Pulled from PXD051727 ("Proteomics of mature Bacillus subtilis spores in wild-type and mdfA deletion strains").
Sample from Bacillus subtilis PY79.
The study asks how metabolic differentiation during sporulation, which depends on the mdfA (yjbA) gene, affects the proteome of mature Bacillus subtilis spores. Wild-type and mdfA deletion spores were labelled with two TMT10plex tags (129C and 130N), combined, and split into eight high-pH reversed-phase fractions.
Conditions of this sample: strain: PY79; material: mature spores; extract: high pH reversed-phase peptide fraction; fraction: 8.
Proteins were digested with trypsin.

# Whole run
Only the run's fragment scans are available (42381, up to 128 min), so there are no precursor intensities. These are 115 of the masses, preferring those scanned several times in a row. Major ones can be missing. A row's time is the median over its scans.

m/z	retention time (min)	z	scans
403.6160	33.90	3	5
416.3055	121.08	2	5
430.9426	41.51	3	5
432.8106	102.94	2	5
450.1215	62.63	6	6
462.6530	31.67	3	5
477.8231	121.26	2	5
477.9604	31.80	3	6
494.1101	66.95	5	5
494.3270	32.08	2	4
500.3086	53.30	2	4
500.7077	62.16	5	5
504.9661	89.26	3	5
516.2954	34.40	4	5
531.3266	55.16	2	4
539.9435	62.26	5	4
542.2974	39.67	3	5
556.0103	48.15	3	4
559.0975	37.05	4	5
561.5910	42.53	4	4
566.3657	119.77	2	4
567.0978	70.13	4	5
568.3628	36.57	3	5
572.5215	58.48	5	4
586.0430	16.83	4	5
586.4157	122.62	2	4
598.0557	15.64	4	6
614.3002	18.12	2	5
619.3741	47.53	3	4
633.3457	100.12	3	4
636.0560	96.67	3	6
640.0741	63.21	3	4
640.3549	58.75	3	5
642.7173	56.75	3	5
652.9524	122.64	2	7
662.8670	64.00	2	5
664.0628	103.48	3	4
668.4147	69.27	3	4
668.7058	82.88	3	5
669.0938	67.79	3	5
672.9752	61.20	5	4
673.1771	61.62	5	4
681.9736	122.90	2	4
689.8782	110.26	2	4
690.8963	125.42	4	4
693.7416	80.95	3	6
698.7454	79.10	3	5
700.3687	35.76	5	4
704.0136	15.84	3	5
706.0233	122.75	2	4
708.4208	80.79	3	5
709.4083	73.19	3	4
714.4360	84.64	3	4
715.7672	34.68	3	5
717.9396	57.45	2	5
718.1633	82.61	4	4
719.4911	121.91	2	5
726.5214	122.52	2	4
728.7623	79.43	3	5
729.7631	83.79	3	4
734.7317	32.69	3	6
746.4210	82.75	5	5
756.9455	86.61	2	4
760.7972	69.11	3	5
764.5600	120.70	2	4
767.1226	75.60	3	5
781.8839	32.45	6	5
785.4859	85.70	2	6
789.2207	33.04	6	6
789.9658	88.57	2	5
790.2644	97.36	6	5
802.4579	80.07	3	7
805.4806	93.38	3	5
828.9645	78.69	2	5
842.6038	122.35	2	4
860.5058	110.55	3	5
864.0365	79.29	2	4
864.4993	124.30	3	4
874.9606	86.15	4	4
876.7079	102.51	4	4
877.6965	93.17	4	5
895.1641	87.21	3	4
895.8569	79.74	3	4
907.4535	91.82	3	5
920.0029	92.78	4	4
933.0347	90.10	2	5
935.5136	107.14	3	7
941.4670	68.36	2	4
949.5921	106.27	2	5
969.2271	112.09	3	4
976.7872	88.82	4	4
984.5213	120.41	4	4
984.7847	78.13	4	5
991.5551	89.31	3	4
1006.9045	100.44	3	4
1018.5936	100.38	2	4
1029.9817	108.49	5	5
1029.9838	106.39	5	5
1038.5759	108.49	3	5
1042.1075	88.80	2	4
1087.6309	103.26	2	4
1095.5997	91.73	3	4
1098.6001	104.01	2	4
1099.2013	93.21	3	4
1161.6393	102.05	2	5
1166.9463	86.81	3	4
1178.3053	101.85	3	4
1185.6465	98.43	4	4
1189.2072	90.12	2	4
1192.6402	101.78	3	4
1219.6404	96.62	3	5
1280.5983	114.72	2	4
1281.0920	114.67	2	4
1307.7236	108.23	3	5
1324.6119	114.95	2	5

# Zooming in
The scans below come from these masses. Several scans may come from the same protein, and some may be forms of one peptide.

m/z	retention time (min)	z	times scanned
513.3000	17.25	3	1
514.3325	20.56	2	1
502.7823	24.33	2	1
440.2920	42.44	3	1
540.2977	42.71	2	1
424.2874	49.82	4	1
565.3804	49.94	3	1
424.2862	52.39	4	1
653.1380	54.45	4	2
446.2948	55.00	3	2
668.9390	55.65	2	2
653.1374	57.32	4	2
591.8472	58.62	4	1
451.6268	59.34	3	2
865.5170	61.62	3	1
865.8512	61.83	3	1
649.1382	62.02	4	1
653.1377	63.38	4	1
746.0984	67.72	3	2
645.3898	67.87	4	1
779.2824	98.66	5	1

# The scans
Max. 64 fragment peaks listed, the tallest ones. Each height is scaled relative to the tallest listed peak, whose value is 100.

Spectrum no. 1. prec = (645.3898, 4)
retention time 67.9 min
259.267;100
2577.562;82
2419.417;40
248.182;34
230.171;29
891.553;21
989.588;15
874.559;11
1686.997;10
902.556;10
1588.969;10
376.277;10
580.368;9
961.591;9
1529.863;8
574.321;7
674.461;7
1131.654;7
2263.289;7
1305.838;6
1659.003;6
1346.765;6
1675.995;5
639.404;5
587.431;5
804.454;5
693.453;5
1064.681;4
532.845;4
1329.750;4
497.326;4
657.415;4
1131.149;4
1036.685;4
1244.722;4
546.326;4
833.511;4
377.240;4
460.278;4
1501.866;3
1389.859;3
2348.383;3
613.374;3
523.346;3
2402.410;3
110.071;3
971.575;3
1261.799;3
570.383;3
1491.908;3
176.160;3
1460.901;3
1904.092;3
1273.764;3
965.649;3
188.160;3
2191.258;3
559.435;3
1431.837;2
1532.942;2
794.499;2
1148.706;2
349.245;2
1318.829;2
Best hit: (tmt)-K(tmt)SPMSPWGK(tmt)PTLGFK(tmt) at M+1
Match probability: 0.99
Next best: none
Protein: Large ribosomal subunit protein uL2 (rplB, P42919)
Matched peaks: 230.171 is whole tag, 376.277 is y1, 523.346 is y2, 559.435 is a1, 580.368 is y3, 587.431 is b1, 674.461 is b2, 693.453 is y4, 794.499 is y5, 874.559 is a4, 891.553 is y6, 902.556 is b4, 961.591 is a5, 971.575 is b5-H2O, 989.588 is b5, 1305.838 is y8, 1329.750 is b8, 1491.908 is y9, 1588.969 is y10, 1659.003 is a9, 1675.995 is y11, 1686.997 is b9, 1904.092 is y13, 2577.562 is precursor

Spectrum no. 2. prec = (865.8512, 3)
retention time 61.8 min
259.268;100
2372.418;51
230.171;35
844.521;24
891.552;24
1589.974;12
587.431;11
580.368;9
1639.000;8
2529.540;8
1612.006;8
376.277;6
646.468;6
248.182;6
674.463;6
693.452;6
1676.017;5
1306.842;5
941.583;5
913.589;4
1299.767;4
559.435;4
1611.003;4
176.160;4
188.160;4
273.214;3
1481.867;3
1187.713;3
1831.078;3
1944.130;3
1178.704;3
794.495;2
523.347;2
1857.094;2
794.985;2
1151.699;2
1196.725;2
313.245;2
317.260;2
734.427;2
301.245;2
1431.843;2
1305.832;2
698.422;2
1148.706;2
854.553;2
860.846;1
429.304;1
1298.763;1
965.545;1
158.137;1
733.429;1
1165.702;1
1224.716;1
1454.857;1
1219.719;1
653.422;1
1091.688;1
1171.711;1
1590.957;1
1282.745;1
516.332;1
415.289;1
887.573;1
Best hit: (tmt)-K(tmt)SPM(ox)SPWGK(tmt)PTLGFK(tmt) at M+2
Match probability: 0.95
Next best: none
Protein: Large ribosomal subunit protein uL2 (rplB, P42919)
Matched peaks: 230.171 is whole tag, 376.277 is y1, 523.347 is y2, 559.435 is a1, 580.368 is y3, 587.431 is b1, 646.468 is a2, 653.422 is y8²⁺, 674.463 is b2, 693.452 is y4, 698.422 is int PWGK(tmt), 794.495 is y5, 794.985 is y10²⁺, 854.553 is b4-CH4SO, 891.552 is y6, 941.583 is b5-CH4SO, 1224.716 is b7-CH4SO, 1305.832 is y8, 1306.842 is y8+i, 1639.000 is b9-CH4SO

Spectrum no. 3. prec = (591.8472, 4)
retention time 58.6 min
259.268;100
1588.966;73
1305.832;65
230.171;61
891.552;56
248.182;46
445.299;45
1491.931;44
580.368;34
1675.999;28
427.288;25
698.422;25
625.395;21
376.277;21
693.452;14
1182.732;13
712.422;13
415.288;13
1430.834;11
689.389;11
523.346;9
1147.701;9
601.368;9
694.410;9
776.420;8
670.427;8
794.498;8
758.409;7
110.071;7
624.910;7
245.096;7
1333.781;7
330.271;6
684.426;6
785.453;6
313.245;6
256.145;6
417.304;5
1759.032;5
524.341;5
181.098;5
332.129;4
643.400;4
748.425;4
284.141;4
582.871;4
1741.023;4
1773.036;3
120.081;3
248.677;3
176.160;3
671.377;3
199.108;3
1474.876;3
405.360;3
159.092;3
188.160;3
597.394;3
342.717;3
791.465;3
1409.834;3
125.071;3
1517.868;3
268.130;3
Best hit: (tmt)-KSPM(ox)SPWGK(tmt)PTLGFK(tmt)
Match probability: 0.50
Next best: K(tmt)SPM(ox)SPWGK(tmt)PTLGFK(tmt), probability 0.45
Protein: Large ribosomal subunit protein uL2 (rplB, P42919)
Matched peaks, taking the likeliest candidate: 120.081 is imm F, 159.092 is imm W, 181.098 is int PT-H2O, 199.108 is int PT, 230.171 is whole tag, 245.096 is int PM(ox), 256.145 is int PW-CO, 284.141 is int PW, 330.271 is a1, 332.129 is int SPM(ox), 376.277 is y1, 415.288 is int GK(tmt), 417.304 is a2, 427.288 is b2-H2O, 445.299 is b2, 523.346 is y2, 524.341 is b3-H2O, 580.368 is y3, 601.368 is int WGK(tmt), 624.910 is y7²⁺, 671.377 is b4-H2O, 689.389 is b4, 693.452 is y4, 698.422 is int PWGK(tmt), 712.422 is b5-CH4SO, 748.425 is a5, 758.409 is b5-H2O, 776.420 is b5, 794.498 is y5, 891.552 is y6, 1305.832 is y8, 1409.834 is b9-CH4SO, 1474.876 is y9-NH3, 1588.966 is y10, 1675.999 is y11, 1759.032 is y12-CH4SO

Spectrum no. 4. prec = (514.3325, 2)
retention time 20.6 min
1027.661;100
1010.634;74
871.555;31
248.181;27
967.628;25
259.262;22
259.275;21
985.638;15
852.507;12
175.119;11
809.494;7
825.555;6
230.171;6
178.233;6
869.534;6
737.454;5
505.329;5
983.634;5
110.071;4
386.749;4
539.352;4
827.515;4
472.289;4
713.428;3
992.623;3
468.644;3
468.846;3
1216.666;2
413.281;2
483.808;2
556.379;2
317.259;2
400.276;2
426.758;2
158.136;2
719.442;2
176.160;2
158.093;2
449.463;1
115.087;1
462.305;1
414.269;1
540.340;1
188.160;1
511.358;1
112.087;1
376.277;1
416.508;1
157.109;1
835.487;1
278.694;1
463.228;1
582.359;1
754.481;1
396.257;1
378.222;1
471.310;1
Best hit: (tmt)-GIRPTVR
Match probability: 0.90
Next best: none
Protein: Large ribosomal subunit protein uL2 (rplB, P42919)
Matched peaks: 112.087 is imm R-NH3, 157.109 is y1-H2O, 158.093 is y1-NH3, 175.119 is y1, 230.171 is whole tag, 400.276 is b2, 472.289 is y4, 505.329 is precursor-H2O²⁺, 539.352 is b3-NH3, 556.379 is b3, 737.454 is b5-NH3, 754.481 is b5, 1027.661 is precursor

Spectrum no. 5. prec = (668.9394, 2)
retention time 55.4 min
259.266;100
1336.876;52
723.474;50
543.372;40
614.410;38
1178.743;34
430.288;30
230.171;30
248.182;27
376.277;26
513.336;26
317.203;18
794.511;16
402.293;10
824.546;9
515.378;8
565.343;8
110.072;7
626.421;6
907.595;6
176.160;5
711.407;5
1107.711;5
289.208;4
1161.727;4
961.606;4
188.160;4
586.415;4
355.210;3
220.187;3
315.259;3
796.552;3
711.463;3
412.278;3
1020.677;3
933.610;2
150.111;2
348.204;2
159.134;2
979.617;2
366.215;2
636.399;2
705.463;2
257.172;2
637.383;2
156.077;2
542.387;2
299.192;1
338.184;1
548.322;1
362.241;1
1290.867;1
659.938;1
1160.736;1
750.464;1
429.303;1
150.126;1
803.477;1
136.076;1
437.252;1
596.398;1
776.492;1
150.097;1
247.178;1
Best hit: (tmt)-SLLAPLHK(tmt)
Match probability: 0.99
Next best: none
Protein: Large ribosomal subunit protein uL2 (rplB, P42919)
Matched peaks: 110.072 is imm H, 230.171 is whole tag, 289.208 is a1, 317.203 is b1, 348.204 is int PLH, 362.241 is y4²⁺, 376.277 is y1, 402.293 is a2, 412.278 is b2-H2O, 430.288 is b2, 513.336 is y2, 515.378 is a3, 543.372 is b3, 586.415 is a4, 596.398 is b4-H2O, 614.410 is b4, 626.421 is y3, 659.938 is precursor-H2O²⁺, 705.463 is y4-H2O, 711.463 is b5, 723.474 is y4, 794.511 is y5, 796.552 is a6, 824.546 is b6, 907.595 is y6, 933.610 is a7, 961.606 is b7, 1020.677 is y7, 1336.876 is precursor

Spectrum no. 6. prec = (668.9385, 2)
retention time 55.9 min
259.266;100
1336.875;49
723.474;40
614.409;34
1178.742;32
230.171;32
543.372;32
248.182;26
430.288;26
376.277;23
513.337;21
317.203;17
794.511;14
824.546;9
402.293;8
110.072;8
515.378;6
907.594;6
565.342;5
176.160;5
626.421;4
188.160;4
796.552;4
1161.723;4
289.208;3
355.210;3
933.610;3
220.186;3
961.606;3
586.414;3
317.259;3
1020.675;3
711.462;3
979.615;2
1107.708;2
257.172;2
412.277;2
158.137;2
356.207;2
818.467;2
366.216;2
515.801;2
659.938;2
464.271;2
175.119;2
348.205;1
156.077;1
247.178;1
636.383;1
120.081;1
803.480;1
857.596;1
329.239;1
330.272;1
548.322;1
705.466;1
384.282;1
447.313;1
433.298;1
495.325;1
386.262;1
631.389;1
The same precursor as scan 5. Shared peaks include that scan's b7, y1, y2, y3, y4, y5, y6 and y7.
Best hit: (tmt)-SLLAPLHK(tmt)
Match probability: 0.99
Next best: none
Protein: Large ribosomal subunit protein uL2 (rplB, P42919)
Matched peaks: 110.072 is imm H, 230.171 is whole tag, 289.208 is a1, 317.203 is b1, 348.205 is int PLH, 376.277 is y1, 402.293 is a2, 412.277 is b2-H2O, 430.288 is b2, 495.325 is y2-H2O, 513.337 is y2, 515.378 is a3, 543.372 is b3, 586.414 is a4, 614.409 is b4, 626.421 is y3, 659.938 is precursor-H2O²⁺, 705.466 is y4-H2O, 711.462 is b5, 723.474 is y4, 794.511 is y5, 796.552 is a6, 824.546 is b6, 907.594 is y6, 933.610 is a7, 961.606 is b7, 1020.675 is y7, 1336.875 is precursor

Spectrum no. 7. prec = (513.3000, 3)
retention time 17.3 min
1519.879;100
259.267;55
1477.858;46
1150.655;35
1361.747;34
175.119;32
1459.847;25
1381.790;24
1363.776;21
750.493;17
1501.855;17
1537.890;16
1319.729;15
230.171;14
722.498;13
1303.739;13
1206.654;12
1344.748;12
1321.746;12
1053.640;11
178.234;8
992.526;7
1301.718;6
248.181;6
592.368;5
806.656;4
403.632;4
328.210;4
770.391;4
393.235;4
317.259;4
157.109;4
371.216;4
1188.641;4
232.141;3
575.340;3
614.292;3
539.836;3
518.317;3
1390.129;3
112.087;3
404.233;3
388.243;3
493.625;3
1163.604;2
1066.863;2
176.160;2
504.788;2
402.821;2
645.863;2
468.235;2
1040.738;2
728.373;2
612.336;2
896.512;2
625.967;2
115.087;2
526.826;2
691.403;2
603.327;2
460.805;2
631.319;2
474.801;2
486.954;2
Best hit: (tmt)-YK(tmt)PTSN(deam)GRR
Match probability: 0.60
Next best: none
Protein: Large ribosomal subunit protein uL2 (rplB, P42919), if the peptide is right
Matched peaks: 112.087 is imm R-NH3, 157.109 is y1-H2O, 175.119 is y1, 230.171 is whole tag, 371.216 is y3-NH3, 388.243 is y3, 393.235 is b1, 474.801 is b4²⁺, 518.317 is b5²⁺, 614.292 is int PTSN(deam)GR, 722.498 is a2, 750.493 is b2, 770.391 is y7-H2O, 1150.655 is b6, 1363.776 is b8, 1537.890 is precursor

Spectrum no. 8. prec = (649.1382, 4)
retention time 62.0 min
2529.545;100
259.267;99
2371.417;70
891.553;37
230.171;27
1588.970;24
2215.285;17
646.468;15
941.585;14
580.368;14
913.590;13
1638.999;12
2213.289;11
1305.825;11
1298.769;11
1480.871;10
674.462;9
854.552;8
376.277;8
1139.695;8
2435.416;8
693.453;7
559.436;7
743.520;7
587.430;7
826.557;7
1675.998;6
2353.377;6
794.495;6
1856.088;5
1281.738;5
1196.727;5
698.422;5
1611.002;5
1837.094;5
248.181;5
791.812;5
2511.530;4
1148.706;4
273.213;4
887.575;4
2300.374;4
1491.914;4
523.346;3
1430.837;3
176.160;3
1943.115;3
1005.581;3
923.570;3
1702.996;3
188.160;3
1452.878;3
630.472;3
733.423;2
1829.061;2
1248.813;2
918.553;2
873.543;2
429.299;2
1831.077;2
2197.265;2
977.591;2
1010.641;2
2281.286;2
Best hit: (tmt)-K(tmt)SPM(ox)SPWGK(tmt)PTLGFK(tmt)
Match probability: 0.99
Next best: none
Protein: Large ribosomal subunit protein uL2 (rplB, P42919)
Matched peaks: 230.171 is whole tag, 376.277 is y1, 523.346 is y2, 559.436 is a1, 580.368 is y3, 587.430 is b1, 646.468 is a2, 674.462 is b2, 693.453 is y4, 698.422 is int PWGK(tmt), 743.520 is a3, 794.495 is y5, 854.552 is b4-CH4SO, 873.543 is y6-H2O, 891.553 is y6, 918.553 is b4, 941.585 is b5-CH4SO, 977.591 is a5, 1005.581 is b5, 1248.813 is y7, 1281.738 is b8-CH4SO, 1305.825 is y8, 1491.914 is y9, 1588.970 is y10, 1638.999 is b9-CH4SO, 1675.998 is y11, 1702.996 is b9, 1837.094 is b11-CH4SO, 1856.088 is y13-CH4SO, 1943.115 is y14-CH4SO

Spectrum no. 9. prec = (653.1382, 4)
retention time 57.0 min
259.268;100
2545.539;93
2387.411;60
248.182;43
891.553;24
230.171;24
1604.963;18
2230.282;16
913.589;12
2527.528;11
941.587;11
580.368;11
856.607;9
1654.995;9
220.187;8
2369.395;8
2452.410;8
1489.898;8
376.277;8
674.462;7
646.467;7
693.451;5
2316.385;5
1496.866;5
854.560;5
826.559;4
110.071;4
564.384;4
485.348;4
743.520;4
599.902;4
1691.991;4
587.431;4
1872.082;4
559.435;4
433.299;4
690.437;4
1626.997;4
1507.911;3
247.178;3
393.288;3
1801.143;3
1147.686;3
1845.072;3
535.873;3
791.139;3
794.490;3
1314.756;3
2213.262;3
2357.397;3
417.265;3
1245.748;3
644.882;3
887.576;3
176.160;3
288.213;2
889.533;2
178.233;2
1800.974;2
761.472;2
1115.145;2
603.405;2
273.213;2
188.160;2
Against scan 8, the neutral mass is about 16.00 Da heavier. Recurring here: that scan's b1, b2, y1, y3, y4 and y6. Shifted by that mass: scan 8's y9 to 1507.911, y10 to 1604.963, y11 to 1691.991.
Best hit: (tmt)-K(tmt)SPM(ox)SPW(ox)GK(tmt)PTLGFK(tmt)
Match probability: 0.70
Next best: none
Protein: Large ribosomal subunit protein uL2 (rplB, P42919), if the peptide is right
Matched peaks: 230.171 is whole tag, 376.277 is y1, 559.435 is a1, 580.368 is y3, 587.431 is b1, 646.467 is a2, 674.462 is b2, 693.451 is y4, 743.520 is a3, 891.553 is y6, 941.587 is b5-CH4SO, 1489.898 is y9-H2O, 1507.911 is y9, 1604.963 is y10, 1654.995 is b9-CH4SO, 1691.991 is y11, 1872.082 is y13-CH4SO

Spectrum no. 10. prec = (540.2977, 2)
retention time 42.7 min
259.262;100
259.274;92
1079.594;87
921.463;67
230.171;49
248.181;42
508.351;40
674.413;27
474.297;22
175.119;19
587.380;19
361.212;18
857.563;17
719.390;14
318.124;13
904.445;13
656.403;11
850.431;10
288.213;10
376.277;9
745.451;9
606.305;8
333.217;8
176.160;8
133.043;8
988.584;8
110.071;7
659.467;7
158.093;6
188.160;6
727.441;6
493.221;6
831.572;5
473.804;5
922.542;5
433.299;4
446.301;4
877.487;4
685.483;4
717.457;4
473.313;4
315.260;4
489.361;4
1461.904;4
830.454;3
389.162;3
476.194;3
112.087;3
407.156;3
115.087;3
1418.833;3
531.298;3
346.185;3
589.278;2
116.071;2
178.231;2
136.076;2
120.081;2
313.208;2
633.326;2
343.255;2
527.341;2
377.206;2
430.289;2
Best hit: (tmt)-MILSAC(cam)R
Match probability: 0.99
Next best: none
Protein: Large ribosomal subunit protein uL2 (rplB, P42919)
Matched peaks: 112.087 is imm R-NH3, 133.043 is imm C(cam), 158.093 is y1-NH3, 175.119 is y1, 230.171 is whole tag, 318.124 is y2-NH3, 333.217 is a1, 361.212 is b1, 389.162 is y3-NH3, 446.301 is a2, 474.297 is b2, 476.194 is y4-NH3, 493.221 is y4, 531.298 is precursor-H2O²⁺, 587.380 is b3, 589.278 is y5-NH3, 606.305 is y5, 656.403 is b4-H2O, 674.413 is b4, 717.457 is a5, 719.390 is y6, 727.441 is b5-H2O, 745.451 is b5, 1079.594 is precursor

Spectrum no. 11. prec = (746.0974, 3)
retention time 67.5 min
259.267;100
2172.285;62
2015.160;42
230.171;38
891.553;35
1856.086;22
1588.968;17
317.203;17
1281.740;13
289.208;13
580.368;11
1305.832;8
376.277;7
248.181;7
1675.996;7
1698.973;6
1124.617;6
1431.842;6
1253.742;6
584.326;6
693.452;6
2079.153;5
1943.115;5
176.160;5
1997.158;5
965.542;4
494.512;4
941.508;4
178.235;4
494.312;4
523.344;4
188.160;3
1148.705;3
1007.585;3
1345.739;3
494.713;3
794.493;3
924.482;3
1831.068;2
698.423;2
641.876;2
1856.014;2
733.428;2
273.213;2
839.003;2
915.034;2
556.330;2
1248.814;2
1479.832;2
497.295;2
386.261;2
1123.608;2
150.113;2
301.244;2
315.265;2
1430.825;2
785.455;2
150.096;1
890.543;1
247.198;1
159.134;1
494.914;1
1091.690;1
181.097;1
Against scan 8, the neutral mass is about 357.25 Da lighter. Recurring here: scan 8's y3, y4, y5, y6, y7, y8, y10 and y11. Shifted by that mass: that scan's b2 to 317.203 (b1 here), b9 to 1345.739 (b8 here).
Best hit: (tmt)-SPM(ox)SPWGK(tmt)PTLGFK(tmt)
Match probability: 0.99
Next best: none
Protein: Large ribosomal subunit protein uL2 (rplB, P42919)
Matched peaks: 230.171 is whole tag, 289.208 is a1, 317.203 is b1, 376.277 is y1, 386.261 is a2, 497.295 is b3-CH4SO, 523.344 is y2, 580.368 is y3, 584.326 is b4-CH4SO, 693.452 is y4, 698.423 is int PWGK(tmt), 794.493 is y5, 891.553 is y6, 924.482 is b7-CH4SO, 1248.814 is y7, 1281.740 is b8-CH4SO, 1305.832 is y8, 1345.739 is b8, 1479.832 is b10-CH4SO, 1588.968 is y10, 1675.996 is y11, 1856.086 is y13-CH4SO

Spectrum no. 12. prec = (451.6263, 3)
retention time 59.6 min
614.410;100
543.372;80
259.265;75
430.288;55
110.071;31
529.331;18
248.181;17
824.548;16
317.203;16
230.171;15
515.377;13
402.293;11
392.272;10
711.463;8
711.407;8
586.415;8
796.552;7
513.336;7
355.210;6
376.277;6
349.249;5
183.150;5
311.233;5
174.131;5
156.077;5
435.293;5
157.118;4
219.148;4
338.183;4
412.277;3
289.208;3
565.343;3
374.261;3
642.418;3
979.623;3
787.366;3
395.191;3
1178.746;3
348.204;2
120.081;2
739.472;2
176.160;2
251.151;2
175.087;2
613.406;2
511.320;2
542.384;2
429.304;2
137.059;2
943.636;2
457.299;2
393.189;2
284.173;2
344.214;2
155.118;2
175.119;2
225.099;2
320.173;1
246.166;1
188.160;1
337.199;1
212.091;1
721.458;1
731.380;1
Relative to scan 5, this peptide measures about 15.99 Da heavier. The peaks in common include that scan's b1, b2, b3, b4, b5, b6 and y1. Shifted by that mass: that scan's y2 to 529.331, y3 to 642.418, y4 to 739.472.
Best hit: (tmt)-SLLAPLH(ox)K(tmt)
Match probability: 0.90
Next best: none
Protein: Large ribosomal subunit protein uL2 (rplB, P42919)
Matched peaks: 110.071 is imm H, 230.171 is whole tag, 289.208 is a1, 317.203 is b1, 376.277 is y1, 402.293 is a2, 412.277 is b2-H2O, 430.288 is b2, 511.320 is y2-H2O, 515.377 is a3, 529.331 is y2, 543.372 is b3, 586.415 is a4, 614.410 is b4, 642.418 is y3, 711.463 is b5, 721.458 is y4-H2O, 739.472 is y4, 796.552 is a6, 824.548 is b6

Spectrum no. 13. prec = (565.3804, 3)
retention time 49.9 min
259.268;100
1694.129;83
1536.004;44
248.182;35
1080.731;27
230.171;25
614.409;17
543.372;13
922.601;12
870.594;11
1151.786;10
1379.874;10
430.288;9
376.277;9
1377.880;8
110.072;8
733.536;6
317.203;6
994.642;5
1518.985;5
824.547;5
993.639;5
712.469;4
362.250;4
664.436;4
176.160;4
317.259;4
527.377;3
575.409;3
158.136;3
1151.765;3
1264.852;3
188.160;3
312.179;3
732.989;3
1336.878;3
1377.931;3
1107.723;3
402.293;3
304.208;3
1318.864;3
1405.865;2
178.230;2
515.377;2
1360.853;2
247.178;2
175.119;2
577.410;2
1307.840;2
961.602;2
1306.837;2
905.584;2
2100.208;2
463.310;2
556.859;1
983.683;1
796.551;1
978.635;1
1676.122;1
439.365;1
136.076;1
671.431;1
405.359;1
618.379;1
Compared with scan 5, the neutral mass is about 357.26 Da heavier. Recurring here: scan 5's b1, b2, b3, b4, b6, b7 and y1. Shifted by that mass: that scan's y2 to 870.594 (y3 here), y3 to 983.683 (y4 here), y4 to 1080.731 (y5 here), y5 to 1151.765 (y6 here), y6 to 1264.852 (y7 here).
Best hit: (tmt)-SLLAPLHK(tmt)K(tmt)
Match probability: 0.99
Next best: none
Protein: Large ribosomal subunit protein uL2 (rplB, P42919)
Matched peaks: 110.072 is imm H, 230.171 is whole tag, 317.203 is b1, 376.277 is y1, 402.293 is a2, 430.288 is b2, 515.377 is a3, 543.372 is b3, 614.409 is b4, 733.536 is y2, 796.551 is a6, 824.547 is b6, 870.594 is y3, 961.602 is b7, 983.683 is y4, 1080.731 is y5, 1151.765 is y6, 1264.852 is y7, 1318.864 is b8, 1377.931 is y8, 1694.129 is precursor

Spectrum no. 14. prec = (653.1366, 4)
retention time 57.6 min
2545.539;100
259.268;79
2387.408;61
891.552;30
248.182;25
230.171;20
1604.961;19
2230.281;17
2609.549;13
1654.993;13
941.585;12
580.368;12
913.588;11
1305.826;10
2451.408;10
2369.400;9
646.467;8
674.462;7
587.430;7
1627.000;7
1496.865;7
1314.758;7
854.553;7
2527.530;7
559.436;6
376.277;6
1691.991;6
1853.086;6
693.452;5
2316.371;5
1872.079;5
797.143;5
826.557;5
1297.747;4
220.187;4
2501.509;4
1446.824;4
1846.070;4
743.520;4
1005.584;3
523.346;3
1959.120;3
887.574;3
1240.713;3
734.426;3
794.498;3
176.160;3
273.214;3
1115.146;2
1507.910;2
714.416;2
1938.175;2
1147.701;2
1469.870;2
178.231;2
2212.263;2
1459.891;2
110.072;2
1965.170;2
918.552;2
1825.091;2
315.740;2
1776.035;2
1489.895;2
Against scan 8, this peptide measures about 15.99 Da heavier. The peaks in common include scan 8's b5, y1, y2, y3, y4, y5, y6 and y8. Shifted by that mass: that scan's y9 to 1507.910, y10 to 1604.961, y11 to 1691.991.
Best hit: (tmt)-K(tmt)SPM(ox)SPW(ox)GK(tmt)PTLGFK(tmt)
Match probability: 0.70
Next best: none
Protein: Large ribosomal subunit protein uL2 (rplB, P42919), if the peptide is right
Matched peaks: 230.171 is whole tag, 376.277 is y1, 523.346 is y2, 559.436 is a1, 580.368 is y3, 587.430 is b1, 646.467 is a2, 674.462 is b2, 693.452 is y4, 714.416 is int PW(ox)GK(tmt), 743.520 is a3, 794.498 is y5, 854.553 is b4-CH4SO, 891.552 is y6, 918.552 is b4, 941.585 is b5-CH4SO, 1005.584 is b5, 1240.713 is b7-CH4SO, 1305.826 is y8, 1489.895 is y9-H2O, 1507.910 is y9, 1604.961 is y10, 1654.993 is b9-CH4SO, 1691.991 is y11, 1853.086 is b11-CH4SO, 1872.079 is y13-CH4SO, 1959.120 is y14-CH4SO, 2609.549 is precursor

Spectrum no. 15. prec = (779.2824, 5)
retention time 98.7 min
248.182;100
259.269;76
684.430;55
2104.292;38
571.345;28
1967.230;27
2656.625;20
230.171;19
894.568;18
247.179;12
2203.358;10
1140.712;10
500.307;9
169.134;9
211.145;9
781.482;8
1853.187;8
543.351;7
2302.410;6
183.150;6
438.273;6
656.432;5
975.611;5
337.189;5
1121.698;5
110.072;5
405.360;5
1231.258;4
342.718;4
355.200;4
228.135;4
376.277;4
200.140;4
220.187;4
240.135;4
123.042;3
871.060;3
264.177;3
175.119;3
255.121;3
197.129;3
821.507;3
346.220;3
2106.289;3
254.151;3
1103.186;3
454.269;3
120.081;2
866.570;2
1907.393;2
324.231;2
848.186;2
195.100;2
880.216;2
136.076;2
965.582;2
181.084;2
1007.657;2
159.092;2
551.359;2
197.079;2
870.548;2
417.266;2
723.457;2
Best hit: (tmt)-VGNALPLINIPVGTVVHNIELK(tmt)PGK(tmt)GGQLVR at M+2
Match probability: 0.99
Next best: none
Protein: Large ribosomal subunit protein uL2 (rplB, P42919)
Matched peaks: 110.072 is imm H, 169.134 is int PV-CO, 175.119 is y1, 183.150 is int LP-CO, 197.129 is int PV, 200.140 is int IN-CO, 211.145 is int LP, 228.135 is int IN, 230.171 is whole tag, 254.151 is int PVG, 324.231 is int LPL, 355.200 is int PVGT, 438.273 is int PLIN, 454.269 is int PVGTV, 500.307 is b3, 543.351 is a4, 551.359 is int PLINI, 571.345 is b4, 656.432 is a5, 684.430 is b5, 781.482 is b6, 866.570 is a7, 870.548 is y12²⁺, 894.568 is b7, 975.611 is y14-NH3²⁺, 1007.657 is b8, 1121.698 is b9, 1140.712 is y9, 1853.187 is y13, 1967.230 is y14, 2104.292 is y15, 2203.358 is y16, 2302.410 is y17, 2656.625 is y21

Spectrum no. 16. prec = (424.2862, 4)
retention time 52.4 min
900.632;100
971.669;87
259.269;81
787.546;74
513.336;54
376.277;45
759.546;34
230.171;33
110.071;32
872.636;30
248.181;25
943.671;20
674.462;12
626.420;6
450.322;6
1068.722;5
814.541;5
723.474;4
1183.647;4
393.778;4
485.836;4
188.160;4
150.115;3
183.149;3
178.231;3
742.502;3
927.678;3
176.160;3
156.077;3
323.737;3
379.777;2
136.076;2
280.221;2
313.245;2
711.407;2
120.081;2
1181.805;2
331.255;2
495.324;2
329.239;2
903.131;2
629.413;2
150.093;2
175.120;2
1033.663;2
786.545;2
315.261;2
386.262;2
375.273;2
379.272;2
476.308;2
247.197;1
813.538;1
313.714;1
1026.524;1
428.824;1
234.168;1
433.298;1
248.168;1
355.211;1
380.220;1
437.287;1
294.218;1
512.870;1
Relative to scan 5, this peptide measures about 357.25 Da heavier. Shared peaks include scan 5's y1, y2, y3 and y4. Moved by the same mass: scan 5's b1 to 674.462 (b2 here), b2 to 787.546 (b3 here), b3 to 900.632 (b4 here), b4 to 971.669 (b5 here), b5 to 1068.722 (b6 here).
Best hit: (tmt)-K(tmt)SLLAPLHK(tmt)
Match probability: 0.99
Next best: none
Protein: Large ribosomal subunit protein uL2 (rplB, P42919)
Matched peaks: 110.071 is imm H, 230.171 is whole tag, 294.218 is b1²⁺, 313.714 is y3²⁺, 376.277 is y1, 495.324 is y2-H2O, 513.336 is y2, 626.420 is y3, 674.462 is b2, 723.474 is y4, 759.546 is a3, 787.546 is b3, 872.636 is a4, 900.632 is b4, 943.671 is a5, 971.669 is b5, 1068.722 is b6, 1181.805 is b7

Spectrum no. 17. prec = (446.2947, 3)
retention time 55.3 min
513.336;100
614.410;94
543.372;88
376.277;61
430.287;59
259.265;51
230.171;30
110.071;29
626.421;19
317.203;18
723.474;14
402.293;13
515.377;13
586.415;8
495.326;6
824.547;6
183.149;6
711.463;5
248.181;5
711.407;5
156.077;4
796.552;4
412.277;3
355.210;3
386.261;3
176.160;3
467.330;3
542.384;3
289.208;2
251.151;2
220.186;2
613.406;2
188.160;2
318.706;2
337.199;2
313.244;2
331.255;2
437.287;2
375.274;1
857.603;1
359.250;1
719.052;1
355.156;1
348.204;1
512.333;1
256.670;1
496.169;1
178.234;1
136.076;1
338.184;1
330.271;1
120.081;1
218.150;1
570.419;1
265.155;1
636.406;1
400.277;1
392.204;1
Same neutral mass as scan 6, in a different charge state. Shared peaks include that scan's b3, b4, b5, b6, y1, y2, y3 and y4.
Best hit: (tmt)-SLLAPLHK(tmt)
Match probability: 0.99
Next best: none
Protein: Large ribosomal subunit protein uL2 (rplB, P42919)
Matched peaks: 110.071 is imm H, 230.171 is whole tag, 251.151 is int LH, 289.208 is a1, 317.203 is b1, 348.204 is int PLH, 359.250 is y1-NH3, 376.277 is y1, 402.293 is a2, 412.277 is b2-H2O, 430.287 is b2, 495.326 is y2-H2O, 513.336 is y2, 515.377 is a3, 543.372 is b3, 586.415 is a4, 614.410 is b4, 626.421 is y3, 711.463 is b5, 723.474 is y4, 796.552 is a6, 824.547 is b6

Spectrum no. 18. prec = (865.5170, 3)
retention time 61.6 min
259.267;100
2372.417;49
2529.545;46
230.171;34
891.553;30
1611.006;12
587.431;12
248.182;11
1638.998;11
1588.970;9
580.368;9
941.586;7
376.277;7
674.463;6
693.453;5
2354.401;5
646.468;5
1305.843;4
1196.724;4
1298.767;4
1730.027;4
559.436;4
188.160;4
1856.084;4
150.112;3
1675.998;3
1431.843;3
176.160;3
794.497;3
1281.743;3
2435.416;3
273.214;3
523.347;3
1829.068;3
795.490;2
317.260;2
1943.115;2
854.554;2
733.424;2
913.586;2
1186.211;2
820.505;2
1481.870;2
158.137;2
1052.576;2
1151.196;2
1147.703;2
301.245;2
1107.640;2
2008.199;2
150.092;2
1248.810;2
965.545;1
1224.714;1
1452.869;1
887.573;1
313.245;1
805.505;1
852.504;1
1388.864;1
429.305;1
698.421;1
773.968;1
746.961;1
Best hit: (tmt)-K(tmt)SPM(ox)SPWGK(tmt)PTLGFK(tmt) at M+1
Match probability: 0.95
Next best: none
Protein: Large ribosomal subunit protein uL2 (rplB, P42919)
Matched peaks: 230.171 is whole tag, 376.277 is y1, 523.347 is y2, 559.436 is a1, 580.368 is y3, 587.431 is b1, 646.468 is a2, 674.463 is b2, 693.453 is y4, 698.421 is int PWGK(tmt), 794.497 is y5, 854.554 is b4-CH4SO, 891.553 is y6, 941.586 is b5-CH4SO, 1224.714 is b7-CH4SO, 1248.810 is y7, 1281.743 is b8-CH4SO, 1305.843 is y8, 1588.970 is y10, 1638.998 is b9-CH4SO, 1675.998 is y11, 1856.084 is y13-CH4SO, 1943.115 is y14-CH4SO

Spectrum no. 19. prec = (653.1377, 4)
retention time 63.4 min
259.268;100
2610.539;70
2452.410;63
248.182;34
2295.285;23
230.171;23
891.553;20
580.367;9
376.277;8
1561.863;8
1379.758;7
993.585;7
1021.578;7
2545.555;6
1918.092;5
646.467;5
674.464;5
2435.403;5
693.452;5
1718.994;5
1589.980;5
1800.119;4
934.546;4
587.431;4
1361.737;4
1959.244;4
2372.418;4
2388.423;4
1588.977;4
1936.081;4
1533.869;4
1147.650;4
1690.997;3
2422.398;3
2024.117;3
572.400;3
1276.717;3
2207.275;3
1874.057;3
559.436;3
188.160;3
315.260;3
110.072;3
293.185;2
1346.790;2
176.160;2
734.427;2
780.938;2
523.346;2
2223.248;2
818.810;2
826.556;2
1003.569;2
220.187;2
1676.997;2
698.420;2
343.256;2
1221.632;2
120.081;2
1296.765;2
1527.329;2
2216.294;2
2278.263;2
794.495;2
Against scan 8, this peptide measures about 16.00 Da heavier. The peaks in common include scan 8's b2, y1, y2, y3, y4, y5, y6 and y10. Moved by the same mass: that scan's b4 to 934.546, b5 to 1021.578, b9 to 1718.994.
Best hit: (tmt)-K(tmt)SP(ox)M(ox)SPWGK(tmt)PTLGFK(tmt)
Match probability: 0.90
Next best: none
Protein: Large ribosomal subunit protein uL2 (rplB, P42919)
Matched peaks: 120.081 is imm F, 230.171 is whole tag, 376.277 is y1, 523.346 is y2, 559.436 is a1, 580.367 is y3, 587.431 is b1, 646.467 is a2, 674.464 is b2, 693.452 is y4, 794.495 is y5, 891.553 is y6, 934.546 is b4, 993.585 is a5, 1003.569 is b5-H2O, 1021.578 is b5, 1361.737 is b8, 1588.977 is y10, 1589.980 is y10+i, 1690.997 is a9, 1718.994 is b9, 1936.081 is y13

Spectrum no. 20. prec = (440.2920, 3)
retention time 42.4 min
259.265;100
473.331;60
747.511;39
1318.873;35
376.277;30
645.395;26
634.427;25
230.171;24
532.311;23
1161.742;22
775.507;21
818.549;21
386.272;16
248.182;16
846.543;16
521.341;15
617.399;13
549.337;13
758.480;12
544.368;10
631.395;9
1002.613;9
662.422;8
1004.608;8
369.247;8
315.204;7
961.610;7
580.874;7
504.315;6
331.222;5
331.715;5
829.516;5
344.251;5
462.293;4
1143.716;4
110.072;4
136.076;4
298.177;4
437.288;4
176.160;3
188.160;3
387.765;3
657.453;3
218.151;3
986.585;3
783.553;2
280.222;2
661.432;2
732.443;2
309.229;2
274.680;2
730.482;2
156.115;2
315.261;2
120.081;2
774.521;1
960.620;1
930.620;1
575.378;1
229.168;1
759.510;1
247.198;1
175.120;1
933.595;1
Best hit: (tmt)-RYILAPK(tmt)
Match probability: 0.99
Next best: none
Protein: Large ribosomal subunit protein uL2 (rplB, P42919)
Matched peaks: 136.076 is imm Y, 230.171 is whole tag, 331.715 is b3²⁺, 376.277 is y1, 386.272 is b1, 473.331 is y2, 521.341 is a2, 532.311 is b2-NH3, 544.368 is y3, 549.337 is b2, 634.427 is a3, 645.395 is b3-NH3, 657.453 is y4, 662.422 is b3, 747.511 is a4, 758.480 is b4-NH3, 775.507 is b4, 818.549 is a5, 829.516 is b5-NH3, 846.543 is b5, 933.595 is y6, 1318.873 is precursor

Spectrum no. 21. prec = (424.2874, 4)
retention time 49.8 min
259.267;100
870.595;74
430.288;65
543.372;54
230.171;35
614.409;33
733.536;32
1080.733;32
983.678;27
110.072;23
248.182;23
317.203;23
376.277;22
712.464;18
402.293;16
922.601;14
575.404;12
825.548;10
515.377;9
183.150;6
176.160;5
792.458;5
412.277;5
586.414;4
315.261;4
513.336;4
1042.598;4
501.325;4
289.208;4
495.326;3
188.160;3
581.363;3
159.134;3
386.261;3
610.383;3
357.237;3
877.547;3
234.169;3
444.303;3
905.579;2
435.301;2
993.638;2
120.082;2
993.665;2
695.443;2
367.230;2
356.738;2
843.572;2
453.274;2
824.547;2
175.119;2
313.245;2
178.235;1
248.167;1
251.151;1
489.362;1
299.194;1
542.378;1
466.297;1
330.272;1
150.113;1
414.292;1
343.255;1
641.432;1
Same neutral mass as scan 13, at another charge and at about the same time. Recurring here: that scan's b3, b4, b6, y1, y2, y3, y4 and y5.
Best hit: (tmt)-SLLAPLHK(tmt)K(tmt)
Match probability: 0.99
Next best: none
Protein: Large ribosomal subunit protein uL2 (rplB, P42919)
Matched peaks: 110.072 is imm H, 230.171 is whole tag, 251.151 is int LH, 289.208 is a1, 317.203 is b1, 376.277 is y1, 402.293 is a2, 412.277 is b2-H2O, 430.288 is b2, 495.326 is int HK(tmt), 515.377 is a3, 543.372 is b3, 586.414 is a4, 614.409 is b4, 733.536 is y2, 824.547 is b6, 870.595 is y3, 983.678 is y4, 1080.733 is y5

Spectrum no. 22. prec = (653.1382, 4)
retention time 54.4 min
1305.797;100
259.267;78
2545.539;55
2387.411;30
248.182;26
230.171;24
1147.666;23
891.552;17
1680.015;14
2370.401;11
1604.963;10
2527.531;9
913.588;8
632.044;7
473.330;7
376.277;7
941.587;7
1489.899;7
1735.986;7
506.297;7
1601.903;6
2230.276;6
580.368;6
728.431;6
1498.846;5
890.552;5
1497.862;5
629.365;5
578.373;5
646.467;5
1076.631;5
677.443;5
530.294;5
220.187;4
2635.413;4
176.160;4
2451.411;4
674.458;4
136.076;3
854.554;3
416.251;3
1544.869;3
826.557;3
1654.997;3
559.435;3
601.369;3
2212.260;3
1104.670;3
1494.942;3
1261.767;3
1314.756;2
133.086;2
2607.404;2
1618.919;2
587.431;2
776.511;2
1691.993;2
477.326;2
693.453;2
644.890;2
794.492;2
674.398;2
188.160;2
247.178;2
Best hit: (tmt)-K(tmt)SPM(ox)SPW(ox)GK(tmt)PTLGFK(tmt)
Match probability: 0.35
Next best: none
Protein: Large ribosomal subunit protein uL2 (rplB, P42919), if the peptide is right
Matched peaks: 230.171 is whole tag, 376.277 is y1, 559.435 is a1, 580.368 is y3, 587.431 is b1, 646.467 is a2, 674.458 is b2, 693.453 is y4, 854.554 is b4-CH4SO, 891.552 is y6, 941.587 is b5-CH4SO, 1489.899 is y9-H2O, 1604.963 is y10, 1654.997 is b9-CH4SO, 1691.993 is y11

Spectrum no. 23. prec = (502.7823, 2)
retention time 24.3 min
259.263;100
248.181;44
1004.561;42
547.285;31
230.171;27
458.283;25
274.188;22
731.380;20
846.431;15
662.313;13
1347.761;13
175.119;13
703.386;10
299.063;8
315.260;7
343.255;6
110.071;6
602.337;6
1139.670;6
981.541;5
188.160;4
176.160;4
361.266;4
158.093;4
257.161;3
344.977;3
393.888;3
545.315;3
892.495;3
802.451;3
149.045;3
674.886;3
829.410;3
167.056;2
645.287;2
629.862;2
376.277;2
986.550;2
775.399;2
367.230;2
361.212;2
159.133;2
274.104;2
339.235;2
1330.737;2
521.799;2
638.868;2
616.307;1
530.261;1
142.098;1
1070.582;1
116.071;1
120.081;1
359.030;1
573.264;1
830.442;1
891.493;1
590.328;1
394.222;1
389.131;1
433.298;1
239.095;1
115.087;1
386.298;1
Best hit: (tmt)-LN(deam)SGEVR
Match probability: 0.99
Next best: none
Protein: Large ribosomal subunit protein uL2 (rplB, P42919)
Matched peaks: 158.093 is y1-NH3, 175.119 is y1, 230.171 is whole tag, 257.161 is y2-NH3, 274.104 is int SGE, 274.188 is y2, 315.260 is a1, 343.255 is b1, 389.131 is int N(deam)SGE, 458.283 is b2, 530.261 is y5-NH3, 545.315 is b3, 547.285 is y5, 602.337 is b4, 645.287 is y6-NH3, 662.313 is y6, 703.386 is a5, 731.380 is b5, 802.451 is a6, 830.442 is b6, 1004.561 is precursor

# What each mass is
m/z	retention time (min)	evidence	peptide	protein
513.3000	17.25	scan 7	(tmt)-YK(tmt)PTSN(deam)GRR (uncertain)	rplB, if the peptide is right
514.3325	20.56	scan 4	(tmt)-GIRPTVR	rplB
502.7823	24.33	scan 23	(tmt)-LN(deam)SGEVR	rplB
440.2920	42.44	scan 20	(tmt)-RYILAPK(tmt)	rplB
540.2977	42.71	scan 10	(tmt)-MILSAC(cam)R	rplB
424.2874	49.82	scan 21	(tmt)-SLLAPLHK(tmt)K(tmt)	rplB
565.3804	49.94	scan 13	(tmt)-SLLAPLHK(tmt)K(tmt)	rplB
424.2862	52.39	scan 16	(tmt)-K(tmt)SLLAPLHK(tmt)	rplB
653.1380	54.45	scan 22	(tmt)-K(tmt)SPM(ox)SPW(ox)GK(tmt)PTLGFK(tmt) (only a guess)	rplB, if the peptide is right
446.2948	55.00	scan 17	(tmt)-SLLAPLHK(tmt)	rplB
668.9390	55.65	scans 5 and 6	(tmt)-SLLAPLHK(tmt)	rplB
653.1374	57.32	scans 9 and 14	(tmt)-K(tmt)SPM(ox)SPW(ox)GK(tmt)PTLGFK(tmt) (uncertain)	rplB, if the peptide is right
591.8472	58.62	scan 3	(tmt)-KSPM(ox)SPWGK(tmt)PTLGFK(tmt) (site uncertain)	rplB
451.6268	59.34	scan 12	(tmt)-SLLAPLH(ox)K(tmt)	rplB
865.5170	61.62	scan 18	(tmt)-K(tmt)SPM(ox)SPWGK(tmt)PTLGFK(tmt) at M+1	rplB
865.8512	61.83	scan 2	(tmt)-K(tmt)SPM(ox)SPWGK(tmt)PTLGFK(tmt) at M+2	rplB
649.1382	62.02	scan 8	(tmt)-K(tmt)SPM(ox)SPWGK(tmt)PTLGFK(tmt)	rplB
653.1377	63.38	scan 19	(tmt)-K(tmt)SP(ox)M(ox)SPWGK(tmt)PTLGFK(tmt)	rplB
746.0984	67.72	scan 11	(tmt)-SPM(ox)SPWGK(tmt)PTLGFK(tmt)	rplB
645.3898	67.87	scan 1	(tmt)-K(tmt)SPMSPWGK(tmt)PTLGFK(tmt) at M+1	rplB
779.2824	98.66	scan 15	(tmt)-VGNALPLINIPVGTVVHNIELK(tmt)PGK(tmt)GGQLVR at M+2	rplB

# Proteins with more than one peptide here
- Scans 1, 2, 3, 4, 5, 6, 8, 10, 11, 12, 13, 15, 16, 17, 18, 19, 20, 21 and 23: 10 peptides of Large ribosomal subunit protein uL2 (rplB, P42919). These scans cover residues 31-40, 102-108, 126-156, 176-189, 215-221 and 244-258 of its 277 residues. Scans 7, 9, 14 and 22 may belong here too.